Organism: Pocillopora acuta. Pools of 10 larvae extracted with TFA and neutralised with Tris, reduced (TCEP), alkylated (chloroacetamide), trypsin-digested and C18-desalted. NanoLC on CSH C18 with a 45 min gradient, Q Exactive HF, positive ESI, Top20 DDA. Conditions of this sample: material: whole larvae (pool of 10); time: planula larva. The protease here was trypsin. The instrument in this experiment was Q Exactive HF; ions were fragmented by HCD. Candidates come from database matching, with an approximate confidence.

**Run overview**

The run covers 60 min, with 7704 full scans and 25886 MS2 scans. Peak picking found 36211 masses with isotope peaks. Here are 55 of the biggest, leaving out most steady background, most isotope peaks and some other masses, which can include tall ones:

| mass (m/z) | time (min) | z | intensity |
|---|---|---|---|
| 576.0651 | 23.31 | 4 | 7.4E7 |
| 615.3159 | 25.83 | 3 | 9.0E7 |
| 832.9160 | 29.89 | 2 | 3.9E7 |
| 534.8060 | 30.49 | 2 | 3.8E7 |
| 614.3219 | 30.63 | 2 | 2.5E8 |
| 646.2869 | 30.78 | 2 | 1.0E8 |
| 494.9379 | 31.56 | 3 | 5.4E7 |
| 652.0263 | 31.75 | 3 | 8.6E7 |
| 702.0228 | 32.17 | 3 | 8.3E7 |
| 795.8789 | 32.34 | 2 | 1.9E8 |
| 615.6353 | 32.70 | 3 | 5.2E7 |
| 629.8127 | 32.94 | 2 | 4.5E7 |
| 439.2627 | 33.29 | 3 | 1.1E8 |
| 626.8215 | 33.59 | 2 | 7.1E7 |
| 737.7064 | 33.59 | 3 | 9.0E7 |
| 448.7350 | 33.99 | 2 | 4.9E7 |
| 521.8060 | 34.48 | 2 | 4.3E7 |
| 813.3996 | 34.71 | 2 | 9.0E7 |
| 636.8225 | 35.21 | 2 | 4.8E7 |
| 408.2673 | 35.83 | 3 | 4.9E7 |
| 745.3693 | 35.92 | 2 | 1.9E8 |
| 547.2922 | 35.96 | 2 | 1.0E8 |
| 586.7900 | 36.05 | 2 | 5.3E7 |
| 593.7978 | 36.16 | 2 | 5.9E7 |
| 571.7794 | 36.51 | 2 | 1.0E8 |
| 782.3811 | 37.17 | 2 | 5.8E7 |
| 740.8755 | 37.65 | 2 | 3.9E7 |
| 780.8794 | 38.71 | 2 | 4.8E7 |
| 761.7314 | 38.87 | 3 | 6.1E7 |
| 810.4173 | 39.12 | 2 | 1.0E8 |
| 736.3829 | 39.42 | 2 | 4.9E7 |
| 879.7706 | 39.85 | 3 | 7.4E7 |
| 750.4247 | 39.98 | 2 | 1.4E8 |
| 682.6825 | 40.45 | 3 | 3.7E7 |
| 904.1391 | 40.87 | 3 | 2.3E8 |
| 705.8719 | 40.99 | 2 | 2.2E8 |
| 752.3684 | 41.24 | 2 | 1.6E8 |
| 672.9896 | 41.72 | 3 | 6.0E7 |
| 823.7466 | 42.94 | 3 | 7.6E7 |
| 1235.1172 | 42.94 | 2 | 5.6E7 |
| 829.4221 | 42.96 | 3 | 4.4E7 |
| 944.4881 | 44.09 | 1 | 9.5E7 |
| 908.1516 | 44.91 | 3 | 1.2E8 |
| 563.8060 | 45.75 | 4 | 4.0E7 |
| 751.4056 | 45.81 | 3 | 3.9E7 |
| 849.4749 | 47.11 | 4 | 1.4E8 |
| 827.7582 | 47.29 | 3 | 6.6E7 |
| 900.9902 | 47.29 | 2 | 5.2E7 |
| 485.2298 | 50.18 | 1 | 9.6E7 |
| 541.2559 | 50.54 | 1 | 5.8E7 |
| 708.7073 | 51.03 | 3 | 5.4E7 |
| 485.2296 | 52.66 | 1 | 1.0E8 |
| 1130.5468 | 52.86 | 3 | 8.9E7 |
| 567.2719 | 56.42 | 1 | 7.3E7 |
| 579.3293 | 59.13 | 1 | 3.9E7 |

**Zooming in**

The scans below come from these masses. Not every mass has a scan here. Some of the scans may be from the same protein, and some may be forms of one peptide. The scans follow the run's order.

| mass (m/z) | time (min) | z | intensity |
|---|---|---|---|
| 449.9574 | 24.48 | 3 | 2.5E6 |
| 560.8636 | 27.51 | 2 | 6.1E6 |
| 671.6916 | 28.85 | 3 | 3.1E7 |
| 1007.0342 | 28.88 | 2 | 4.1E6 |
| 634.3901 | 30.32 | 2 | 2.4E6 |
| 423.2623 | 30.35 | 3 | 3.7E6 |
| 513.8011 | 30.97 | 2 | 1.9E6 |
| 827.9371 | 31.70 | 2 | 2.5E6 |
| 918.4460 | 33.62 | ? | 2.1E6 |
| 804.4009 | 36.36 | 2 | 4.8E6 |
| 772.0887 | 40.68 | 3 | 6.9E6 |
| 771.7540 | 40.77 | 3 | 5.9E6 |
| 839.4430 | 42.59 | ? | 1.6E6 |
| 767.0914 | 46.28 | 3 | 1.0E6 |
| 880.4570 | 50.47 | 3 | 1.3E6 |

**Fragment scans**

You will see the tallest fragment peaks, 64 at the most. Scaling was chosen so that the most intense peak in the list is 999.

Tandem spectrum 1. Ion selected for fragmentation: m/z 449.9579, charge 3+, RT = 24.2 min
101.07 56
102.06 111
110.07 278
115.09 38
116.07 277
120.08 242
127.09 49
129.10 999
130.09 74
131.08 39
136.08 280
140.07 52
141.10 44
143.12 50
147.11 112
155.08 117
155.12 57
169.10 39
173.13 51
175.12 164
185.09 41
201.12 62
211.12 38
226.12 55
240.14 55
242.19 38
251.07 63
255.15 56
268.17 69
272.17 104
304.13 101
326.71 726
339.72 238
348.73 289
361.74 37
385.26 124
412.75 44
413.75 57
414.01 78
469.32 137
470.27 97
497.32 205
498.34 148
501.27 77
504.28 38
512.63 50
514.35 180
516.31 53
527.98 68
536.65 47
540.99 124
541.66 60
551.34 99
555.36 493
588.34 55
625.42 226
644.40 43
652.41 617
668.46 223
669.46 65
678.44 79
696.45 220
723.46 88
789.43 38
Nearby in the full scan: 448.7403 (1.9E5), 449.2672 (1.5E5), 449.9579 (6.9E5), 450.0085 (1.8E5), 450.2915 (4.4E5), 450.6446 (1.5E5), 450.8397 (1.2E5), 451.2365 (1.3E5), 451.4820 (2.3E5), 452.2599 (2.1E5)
Matched peaks: 175.12 -> y1, 272.17 -> y2, 385.26 -> y3, 498.34 -> y4, 555.36 -> y5, 652.41 -> y6, 326.71 -> y6 2+, 497.32 -> b5, 625.42 -> b6, 696.45 -> b7, 348.73 -> b7 2+, 255.15 -> y2-NH3, 211.12 -> b2-NH3, 678.44 -> b7-H2O, 339.72 -> b7-H2O 2+, 469.32 -> a5, 668.46 -> a7, 127.09 -> int PG-CO, 141.10 -> int AP-CO, 155.08 -> int PG, 169.10 -> int AP, 226.12 -> int APG, 242.19 -> int IK, 268.17 -> int PGI
Peptide call: ARVGIKAPGIIPR (99%)

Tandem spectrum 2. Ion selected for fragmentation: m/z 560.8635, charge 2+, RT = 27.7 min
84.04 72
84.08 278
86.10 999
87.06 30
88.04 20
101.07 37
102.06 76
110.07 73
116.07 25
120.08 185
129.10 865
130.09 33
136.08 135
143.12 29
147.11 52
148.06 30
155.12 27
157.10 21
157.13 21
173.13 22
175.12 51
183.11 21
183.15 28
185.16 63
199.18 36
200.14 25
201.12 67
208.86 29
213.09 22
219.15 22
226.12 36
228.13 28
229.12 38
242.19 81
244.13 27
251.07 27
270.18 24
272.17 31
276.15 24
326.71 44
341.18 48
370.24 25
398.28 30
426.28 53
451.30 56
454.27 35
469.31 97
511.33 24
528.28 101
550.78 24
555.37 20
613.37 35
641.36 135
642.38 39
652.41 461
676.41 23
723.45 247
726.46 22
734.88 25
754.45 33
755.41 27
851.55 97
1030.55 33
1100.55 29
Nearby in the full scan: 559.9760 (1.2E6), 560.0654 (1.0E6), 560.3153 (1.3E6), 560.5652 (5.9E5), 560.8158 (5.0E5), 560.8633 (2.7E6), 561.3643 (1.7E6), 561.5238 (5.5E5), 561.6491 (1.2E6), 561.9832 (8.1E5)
Relative to scan 1, the neutral mass is about 227.14 Da lighter. Shared peaks include that scan's y1, y2, y6 and y6 2+. Moved by the same mass: scan 1's b5 to 270.18 (b3 here), b6 to 398.28 (b4 here), b7 to 469.31 (b5 here).
Matched peaks: 175.12 -> y1, 272.17 -> y2, 652.41 -> y6, 326.71 -> y6 2+, 723.45 -> y7, 851.55 -> y8, 426.28 -> y8 2+, 511.33 -> y10 2+, 157.10 -> b2, 270.18 -> b3, 398.28 -> b4, 469.31 -> b5, 451.30 -> b5-H2O, 129.10 -> a2, 242.19 -> a3, 200.14 -> int KA, 226.12 -> int APG, 370.24 -> int GIKA, 84.08 -> K-NH3 immonium, 86.10 -> L/I immonium
Peptide call: VGIKAPGIIPR (99%)

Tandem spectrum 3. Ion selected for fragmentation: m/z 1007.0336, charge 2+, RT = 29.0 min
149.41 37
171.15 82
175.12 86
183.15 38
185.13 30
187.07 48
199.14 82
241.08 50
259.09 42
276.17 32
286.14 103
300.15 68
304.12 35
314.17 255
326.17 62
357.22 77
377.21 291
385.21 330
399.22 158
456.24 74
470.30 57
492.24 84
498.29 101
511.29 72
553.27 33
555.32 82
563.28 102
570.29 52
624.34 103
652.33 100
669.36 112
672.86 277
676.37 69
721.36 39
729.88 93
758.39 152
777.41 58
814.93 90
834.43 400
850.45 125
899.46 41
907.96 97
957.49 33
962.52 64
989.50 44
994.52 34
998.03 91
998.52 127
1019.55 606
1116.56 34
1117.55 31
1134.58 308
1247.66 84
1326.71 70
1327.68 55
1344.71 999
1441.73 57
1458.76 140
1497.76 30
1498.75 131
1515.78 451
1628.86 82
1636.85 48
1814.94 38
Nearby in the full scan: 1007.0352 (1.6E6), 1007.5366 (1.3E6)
Matched peaks: 175.12 -> y1, 276.17 -> y2, 377.21 -> y3, 492.24 -> y4, 563.28 -> y5, 676.37 -> y6, 777.41 -> y7, 834.43 -> y8, 962.52 -> y9, 1019.55 -> y10, 1134.58 -> y11, 1247.66 -> y12, 624.34 -> y12 2+, 1344.71 -> y13, 672.86 -> y13 2+, 1458.76 -> y14, 729.88 -> y14 2+, 1515.78 -> y15, 758.39 -> y15 2+, 1628.86 -> y16, 814.93 -> y16 2+, 850.45 -> y17 2+, 1814.94 -> y18, 907.96 -> y18 2+, 957.49 -> y19 2+, 199.14 -> b2, 314.17 -> b3, 385.21 -> b4, 498.29 -> b5, 555.32 -> b6, 669.36 -> b7, 994.52 -> b10, 1636.85 -> b17, 1116.56 -> y11-H2O, 1117.55 -> y11-NH3, 1326.71 -> y13-H2O, 1327.68 -> y13-NH3, 1441.73 -> y14-NH3, 721.36 -> y14-NH3 2+, 1497.76 -> y15-H2O, 1498.75 -> y15-NH3, 652.33 -> b7-NH3, 171.15 -> a2, 470.30 -> a5, 998.03 -> precursor-H2O 2+, 998.52 -> precursor-NH3 2+, 185.13 -> int AL, 187.07 -> int DA, 286.14 -> int VDA, 300.15 -> int DAL, 326.17 -> int PID, 399.22 -> int VDAL
Peptide call: VVDALGNPIDGKGTLADTTR (99%)

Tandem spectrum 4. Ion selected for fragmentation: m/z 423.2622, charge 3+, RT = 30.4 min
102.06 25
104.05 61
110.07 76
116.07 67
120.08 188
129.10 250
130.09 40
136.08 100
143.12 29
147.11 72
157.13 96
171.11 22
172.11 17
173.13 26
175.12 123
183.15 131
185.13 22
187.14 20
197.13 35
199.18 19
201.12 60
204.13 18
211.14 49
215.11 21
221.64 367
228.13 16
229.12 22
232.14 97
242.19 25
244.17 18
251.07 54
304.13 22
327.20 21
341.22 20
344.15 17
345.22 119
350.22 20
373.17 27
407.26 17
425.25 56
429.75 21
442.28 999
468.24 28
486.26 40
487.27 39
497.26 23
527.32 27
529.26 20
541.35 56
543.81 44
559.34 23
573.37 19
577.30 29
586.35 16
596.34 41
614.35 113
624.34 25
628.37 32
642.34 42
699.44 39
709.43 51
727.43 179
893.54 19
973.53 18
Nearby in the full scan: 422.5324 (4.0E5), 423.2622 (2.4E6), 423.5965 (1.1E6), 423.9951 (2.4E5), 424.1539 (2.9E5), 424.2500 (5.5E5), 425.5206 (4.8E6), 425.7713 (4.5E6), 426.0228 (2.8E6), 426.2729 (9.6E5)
Matched peaks: 175.12 -> y1, 232.14 -> y2, 345.22 -> y3, 442.28 -> y4, 221.64 -> y4 2+, 541.35 -> y5, 242.19 -> b2, 527.32 -> b5, 614.35 -> b6, 727.43 -> b7, 215.11 -> y2-NH3, 425.25 -> y4-NH3, 596.34 -> b6-H2O, 709.43 -> b7-H2O, 586.35 -> a6, 699.44 -> a7, 143.12 -> int AV-CO, 171.11 -> int AV, 173.13 -> int SL-CO, 183.15 -> int PI-CO, 197.13 -> int VP, 201.12 -> int SL, 211.14 -> int PI, 373.17 -> int AVDS
Peptide call: IKAVDSLVPIGR (98%)

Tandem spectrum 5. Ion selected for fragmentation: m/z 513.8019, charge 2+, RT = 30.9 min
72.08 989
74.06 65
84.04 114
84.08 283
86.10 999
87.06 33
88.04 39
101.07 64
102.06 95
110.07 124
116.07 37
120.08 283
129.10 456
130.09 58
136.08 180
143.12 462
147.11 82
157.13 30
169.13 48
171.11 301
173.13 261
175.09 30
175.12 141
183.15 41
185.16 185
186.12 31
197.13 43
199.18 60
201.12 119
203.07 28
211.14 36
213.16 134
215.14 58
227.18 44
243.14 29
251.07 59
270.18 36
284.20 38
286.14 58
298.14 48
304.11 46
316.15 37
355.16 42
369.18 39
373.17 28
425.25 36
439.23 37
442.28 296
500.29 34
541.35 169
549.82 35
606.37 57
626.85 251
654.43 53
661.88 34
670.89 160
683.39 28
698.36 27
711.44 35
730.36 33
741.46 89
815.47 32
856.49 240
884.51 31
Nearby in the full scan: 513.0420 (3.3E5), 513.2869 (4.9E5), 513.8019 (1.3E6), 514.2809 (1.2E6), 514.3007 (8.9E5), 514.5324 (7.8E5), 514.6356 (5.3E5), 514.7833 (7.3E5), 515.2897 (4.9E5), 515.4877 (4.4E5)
Compared with scan 4, this peptide measures about 241.18 Da lighter. The peaks in common include scan 4's y1, y4 and y5. Shifted by that mass: scan 4's b5 to 286.14 (b3 here), b6 to 373.17 (b4 here).
Matched peaks: 175.12 -> y1, 442.28 -> y4, 541.35 -> y5, 654.43 -> y6, 741.46 -> y7, 856.49 -> y8, 171.11 -> b2, 286.14 -> b3, 373.17 -> b4, 425.25 -> y4-NH3, 355.16 -> b4-H2O, 143.12 -> a2, 169.13 -> int VP-CO, 173.13 -> int SL-CO, 183.15 -> int PI-CO, 185.16 -> int LV-CO, 197.13 -> int VP, 201.12 -> int SL, 203.07 -> int DS, 211.14 -> int PI, 213.16 -> int LV, 298.14 -> int DSL-H2O, 316.15 -> int DSL, 72.08 -> V immonium, 86.10 -> L/I immonium, 88.04 -> D immonium
Peptide call: AVDSLVPIGR (99%)

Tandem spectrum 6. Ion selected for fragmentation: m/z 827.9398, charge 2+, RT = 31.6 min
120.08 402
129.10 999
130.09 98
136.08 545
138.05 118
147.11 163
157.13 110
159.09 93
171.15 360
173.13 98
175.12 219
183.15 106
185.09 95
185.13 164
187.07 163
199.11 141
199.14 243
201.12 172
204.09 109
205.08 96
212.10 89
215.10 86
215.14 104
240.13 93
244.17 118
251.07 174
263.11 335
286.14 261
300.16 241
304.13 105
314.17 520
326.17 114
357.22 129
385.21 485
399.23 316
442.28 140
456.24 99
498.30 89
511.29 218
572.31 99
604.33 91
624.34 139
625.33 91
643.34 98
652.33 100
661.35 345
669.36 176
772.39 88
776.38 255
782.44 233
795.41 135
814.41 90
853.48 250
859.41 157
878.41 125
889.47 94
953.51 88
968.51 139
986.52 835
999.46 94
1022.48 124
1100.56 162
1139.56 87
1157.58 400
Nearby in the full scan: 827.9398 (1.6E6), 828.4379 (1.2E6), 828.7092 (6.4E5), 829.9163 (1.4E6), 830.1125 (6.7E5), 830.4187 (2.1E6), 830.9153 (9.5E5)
Against scan 3, the neutral mass is about 358.19 Da lighter. Shared peaks include that scan's b2, b3, b4 and b7. Shifted by that mass: that scan's y9 to 604.33 (y6 here), y10 to 661.35 (y7 here), y11 to 776.38 (y8 here), y12 to 889.47 (y9 here), y13 to 986.52 (y10 here).
Matched peaks: 205.08 -> y2, 604.33 -> y6, 661.35 -> y7, 776.38 -> y8, 889.47 -> y9, 986.52 -> y10, 1100.56 -> y11, 1157.58 -> y12, 199.14 -> b2, 314.17 -> b3, 385.21 -> b4, 669.36 -> b7, 187.07 -> y2-H2O, 300.16 -> y3-H2O, 643.34 -> y7-H2O, 968.51 -> y10-H2O, 1139.56 -> y12-H2O, 652.33 -> b7-NH3, 171.15 -> a2, 286.14 -> int VDA, 326.17 -> int PID, 399.23 -> int VDAL, 511.29 -> int PIDGK
Peptide call: VVDALGNPIDGKGTLAD (99%)

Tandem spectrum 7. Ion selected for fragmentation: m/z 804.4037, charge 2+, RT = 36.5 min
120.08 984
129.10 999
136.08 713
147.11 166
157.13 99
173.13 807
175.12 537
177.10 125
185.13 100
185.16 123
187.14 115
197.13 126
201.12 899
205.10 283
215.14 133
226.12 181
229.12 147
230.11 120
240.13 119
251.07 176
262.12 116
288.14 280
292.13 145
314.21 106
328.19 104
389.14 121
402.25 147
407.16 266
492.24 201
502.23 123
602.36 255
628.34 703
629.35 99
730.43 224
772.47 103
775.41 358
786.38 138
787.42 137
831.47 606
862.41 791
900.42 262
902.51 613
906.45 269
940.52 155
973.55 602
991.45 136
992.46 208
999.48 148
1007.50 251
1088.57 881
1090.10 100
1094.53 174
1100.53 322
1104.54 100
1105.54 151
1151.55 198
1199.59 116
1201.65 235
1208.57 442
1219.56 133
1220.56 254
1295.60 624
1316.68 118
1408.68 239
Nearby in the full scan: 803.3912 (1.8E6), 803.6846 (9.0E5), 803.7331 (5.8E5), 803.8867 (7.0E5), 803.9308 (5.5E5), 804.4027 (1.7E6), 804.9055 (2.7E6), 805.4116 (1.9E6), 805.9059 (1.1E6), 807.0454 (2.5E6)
Matched peaks: 175.12 -> y1, 402.25 -> y3, 602.36 -> y5, 730.43 -> y6, 831.47 -> y7, 902.51 -> y8, 973.55 -> y9, 1088.57 -> y10, 1201.65 -> y11, 1316.68 -> y12, 205.10 -> b2, 292.13 -> b3, 407.16 -> b4, 389.14 -> b4-H2O, 502.23 -> b5-H2O, 177.10 -> a2, 314.21 -> int SLL, 120.08 -> F immonium
Peptide call: FGSDLDAATQSLLNR (99%)

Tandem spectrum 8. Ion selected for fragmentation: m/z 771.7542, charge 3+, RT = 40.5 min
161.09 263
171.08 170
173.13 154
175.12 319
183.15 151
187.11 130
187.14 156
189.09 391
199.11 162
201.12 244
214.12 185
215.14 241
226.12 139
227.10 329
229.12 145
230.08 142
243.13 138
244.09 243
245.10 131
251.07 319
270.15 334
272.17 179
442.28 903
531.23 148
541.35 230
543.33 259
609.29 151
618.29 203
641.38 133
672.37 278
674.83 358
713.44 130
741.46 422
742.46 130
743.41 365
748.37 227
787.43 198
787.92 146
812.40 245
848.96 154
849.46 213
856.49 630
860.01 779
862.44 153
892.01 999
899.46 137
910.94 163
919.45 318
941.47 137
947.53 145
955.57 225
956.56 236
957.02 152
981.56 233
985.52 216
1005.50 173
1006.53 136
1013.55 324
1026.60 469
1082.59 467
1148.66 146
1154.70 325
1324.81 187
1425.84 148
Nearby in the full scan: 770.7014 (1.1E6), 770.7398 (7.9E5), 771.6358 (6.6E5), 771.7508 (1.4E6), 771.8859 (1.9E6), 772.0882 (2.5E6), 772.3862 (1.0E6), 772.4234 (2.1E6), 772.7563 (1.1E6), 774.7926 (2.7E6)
Compared with scan 4, this peptide measures about 1045.48 Da heavier. Recurring here: that scan's y1, y4 and y5.
Matched peaks: 175.12 -> y1, 442.28 -> y4, 541.35 -> y5, 741.46 -> y7, 856.49 -> y8, 955.57 -> y9, 1026.60 -> y10, 1154.70 -> y11, 1324.81 -> y13, 1425.84 -> y14, 713.44 -> y14 2+, 892.01 -> y17 2+, 1013.55 -> y19 2+, 189.09 -> b2, 531.23 -> b5, 860.01 -> y17-CH4SO 2+, 947.53 -> y18-H2O 2+, 981.56 -> y19-CH4SO 2+, 171.08 -> b2-H2O, 270.15 -> b3-H2O, 161.09 -> a2, 173.13 -> int SL-CO, 187.11 -> int SV, 187.14 -> int LT-CO, 199.11 -> int EP-CO, 201.12 -> int SL, 214.12 -> int VN, 215.14 -> int LT, 227.10 -> int EP, 244.09 -> int NE
Peptide call: TSVNEPM(+15.99)LTGIKAVDSLVPIGR (99%)

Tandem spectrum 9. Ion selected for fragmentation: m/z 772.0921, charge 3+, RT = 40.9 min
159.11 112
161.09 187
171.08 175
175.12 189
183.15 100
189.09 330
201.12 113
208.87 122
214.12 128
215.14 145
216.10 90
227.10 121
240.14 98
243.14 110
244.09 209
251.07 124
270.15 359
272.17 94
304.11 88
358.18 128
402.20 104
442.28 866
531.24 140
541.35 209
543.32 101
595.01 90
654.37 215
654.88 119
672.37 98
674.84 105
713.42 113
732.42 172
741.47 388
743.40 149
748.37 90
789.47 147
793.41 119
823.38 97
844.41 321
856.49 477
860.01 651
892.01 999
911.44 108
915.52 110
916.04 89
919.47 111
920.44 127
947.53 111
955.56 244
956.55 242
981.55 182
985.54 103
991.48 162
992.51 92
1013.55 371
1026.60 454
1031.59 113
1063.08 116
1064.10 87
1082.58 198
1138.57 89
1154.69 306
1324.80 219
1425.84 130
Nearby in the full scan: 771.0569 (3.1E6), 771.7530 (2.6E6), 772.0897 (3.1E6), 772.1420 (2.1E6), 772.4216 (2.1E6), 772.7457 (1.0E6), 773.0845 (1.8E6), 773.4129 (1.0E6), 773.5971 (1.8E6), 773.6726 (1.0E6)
Matched peaks: 175.12 -> y1, 442.28 -> y4, 541.35 -> y5, 741.47 -> y7, 856.49 -> y8, 955.56 -> y9, 1026.60 -> y10, 1154.69 -> y11, 1324.80 -> y13, 1425.84 -> y14, 713.42 -> y14 2+, 892.01 -> y17 2+, 1013.55 -> y19 2+, 189.09 -> b2, 402.20 -> b4, 531.24 -> b5, 860.01 -> y17-CH4SO 2+, 947.53 -> y18-H2O 2+, 981.55 -> y19-CH4SO 2+, 171.08 -> b2-H2O, 270.15 -> b3-H2O, 161.09 -> a2, 201.12 -> int SL, 214.12 -> int VN, 215.14 -> int LT, 216.10 -> int NE-CO, 227.10 -> int EP, 244.09 -> int NE, 358.18 -> int PM(+15.99)L
Peptide call: TSVNEPM(+15.99)LTGIKAVDSLVPIGR isolated at M+1 (95%) / TSVNEP(+15.99)MLTGIKAVDSLVPIGR isolated at M+1 (5%)
The site of the modification is ambiguous.

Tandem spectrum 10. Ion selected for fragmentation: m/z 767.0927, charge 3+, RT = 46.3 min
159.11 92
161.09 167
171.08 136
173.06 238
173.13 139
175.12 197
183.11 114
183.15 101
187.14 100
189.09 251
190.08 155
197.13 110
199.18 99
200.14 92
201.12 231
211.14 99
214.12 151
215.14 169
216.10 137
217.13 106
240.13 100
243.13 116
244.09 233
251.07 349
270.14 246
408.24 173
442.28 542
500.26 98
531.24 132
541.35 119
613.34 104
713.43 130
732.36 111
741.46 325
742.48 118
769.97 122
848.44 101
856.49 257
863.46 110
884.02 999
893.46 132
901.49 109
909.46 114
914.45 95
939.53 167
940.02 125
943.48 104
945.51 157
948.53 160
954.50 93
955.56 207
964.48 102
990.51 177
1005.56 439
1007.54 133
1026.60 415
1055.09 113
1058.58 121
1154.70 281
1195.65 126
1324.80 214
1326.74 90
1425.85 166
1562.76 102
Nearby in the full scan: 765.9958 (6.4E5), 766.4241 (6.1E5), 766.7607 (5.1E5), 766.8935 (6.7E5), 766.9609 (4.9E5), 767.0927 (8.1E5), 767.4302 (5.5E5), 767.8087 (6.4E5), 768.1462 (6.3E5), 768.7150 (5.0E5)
Matched peaks: 175.12 -> y1, 442.28 -> y4, 741.46 -> y7, 856.49 -> y8, 955.56 -> y9, 1026.60 -> y10, 1154.70 -> y11, 1324.80 -> y13, 1425.85 -> y14, 713.43 -> y14 2+, 769.97 -> y15 2+, 884.02 -> y17 2+, 948.53 -> y18 2+, 1005.56 -> y19 2+, 1055.09 -> y20 2+, 189.09 -> b2, 531.24 -> b5, 939.53 -> y18-H2O 2+, 940.02 -> y18-NH3 2+, 171.08 -> b2-H2O, 270.14 -> b3-H2O, 161.09 -> a2, 173.13 -> int SL-CO, 183.11 -> int SL-H2O, 183.15 -> int PI-CO, 187.14 -> int LT-CO, 197.13 -> int VP, 200.14 -> int KA, 201.12 -> int SL, 211.14 -> int PI, 214.12 -> int VN, 215.14 -> int LT, 216.10 -> int NE-CO, 244.09 -> int NE, 500.26 -> int PMLTG, 613.34 -> int PMLTGI
Peptide call: TSVNEPMLTGIKAVDSLVPIGR isolated at M+2 (99%)

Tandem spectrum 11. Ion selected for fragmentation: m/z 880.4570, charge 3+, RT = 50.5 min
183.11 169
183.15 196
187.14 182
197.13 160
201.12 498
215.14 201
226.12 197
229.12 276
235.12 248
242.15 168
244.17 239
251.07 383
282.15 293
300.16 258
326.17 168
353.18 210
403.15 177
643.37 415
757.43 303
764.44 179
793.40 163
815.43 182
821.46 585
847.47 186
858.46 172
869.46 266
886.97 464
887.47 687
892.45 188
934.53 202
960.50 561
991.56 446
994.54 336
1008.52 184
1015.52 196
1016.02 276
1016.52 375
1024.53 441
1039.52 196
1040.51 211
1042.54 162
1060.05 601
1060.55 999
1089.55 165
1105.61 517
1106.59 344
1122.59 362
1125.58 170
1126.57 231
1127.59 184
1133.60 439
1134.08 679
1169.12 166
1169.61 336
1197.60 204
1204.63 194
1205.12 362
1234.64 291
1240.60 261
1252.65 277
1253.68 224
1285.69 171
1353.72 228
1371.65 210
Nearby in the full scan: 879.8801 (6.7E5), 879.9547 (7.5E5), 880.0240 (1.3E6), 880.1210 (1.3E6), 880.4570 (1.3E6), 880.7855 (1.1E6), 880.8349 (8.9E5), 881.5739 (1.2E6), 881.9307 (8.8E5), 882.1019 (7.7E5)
Matched peaks: 643.37 -> y12 2+, 757.43 -> y14 2+, 858.46 -> y16 2+, 886.97 -> y17 2+, 960.50 -> y18 2+, 1024.53 -> y19 2+, 1060.05 -> y20 2+, 1133.60 -> y21 2+, 1169.12 -> y22 2+, 1204.63 -> y23 2+, 229.12 -> b2, 300.16 -> b3, 1015.52 -> y19-H2O 2+, 1016.02 -> y19-NH3 2+, 282.15 -> b3-H2O, 353.18 -> b4-H2O, 201.12 -> a2, 242.15 -> int VAA, 887.47 -> y17 2+ M+1, 1016.52 -> y19-NH3 2+ M+1, 1060.55 -> y20 2+ M+1
Peptide call: EVAAFAQFGSDLDAATQSLLNRGVR isolated at M+3 (90%)

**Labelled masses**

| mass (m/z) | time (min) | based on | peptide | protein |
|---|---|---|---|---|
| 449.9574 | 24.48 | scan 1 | ARVGIKAPGIIPR | ATP synthase subunit alpha (A0AAU9VMV7) |
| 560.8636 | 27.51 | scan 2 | VGIKAPGIIPR | ATP synthase subunit alpha (A0AAU9VMV7) |
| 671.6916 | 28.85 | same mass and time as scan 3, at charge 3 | VVDALGNPIDGKGTLADTTR | ATP synthase subunit alpha (A0AAU9VMV7) |
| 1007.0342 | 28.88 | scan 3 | VVDALGNPIDGKGTLADTTR | ATP synthase subunit alpha (A0AAU9VMV7) |
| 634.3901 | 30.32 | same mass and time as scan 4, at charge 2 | IKAVDSLVPIGR | ATP synthase subunit alpha (A0AAU9VMV7) |
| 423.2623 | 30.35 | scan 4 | IKAVDSLVPIGR | ATP synthase subunit alpha (A0AAU9VMV7) |
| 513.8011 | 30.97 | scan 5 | AVDSLVPIGR | ATP synthase subunit alpha (A0AAU9VMV7) |
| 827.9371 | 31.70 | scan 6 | VVDALGNPIDGKGTLAD | ATP synthase subunit alpha (A0AAU9VMV7) |
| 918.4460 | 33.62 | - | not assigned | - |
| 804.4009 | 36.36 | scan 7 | FGSDLDAATQSLLNR | ATP synthase subunit alpha (A0AAU9VMV7) |
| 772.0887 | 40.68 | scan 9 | TSVNEPM(+15.99)LTGIKAVDSLVPIGR isolated at M+1 (site uncertain) | ATP synthase subunit alpha (A0AAU9VMV7) |
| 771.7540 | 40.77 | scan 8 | TSVNEPM(+15.99)LTGIKAVDSLVPIGR | ATP synthase subunit alpha (A0AAU9VMV7) |
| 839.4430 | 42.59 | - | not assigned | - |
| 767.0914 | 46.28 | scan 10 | TSVNEPMLTGIKAVDSLVPIGR isolated at M+2 | ATP synthase subunit alpha (A0AAU9VMV7) |
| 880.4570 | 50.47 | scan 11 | EVAAFAQFGSDLDAATQSLLNRGVR isolated at M+3 | ATP synthase subunit alpha (A0AAU9VMV7) |

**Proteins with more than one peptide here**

- Scans 1, 2, 3, 4, 5, 6, 7, 8, 9, 10 and 11: 9 peptides of ATP synthase subunit alpha (PMEA_00011103, A0AAU9VMV7, Pocillopora meandrina). These scans cover residues 150-204 and 442-466 of its 552 residues.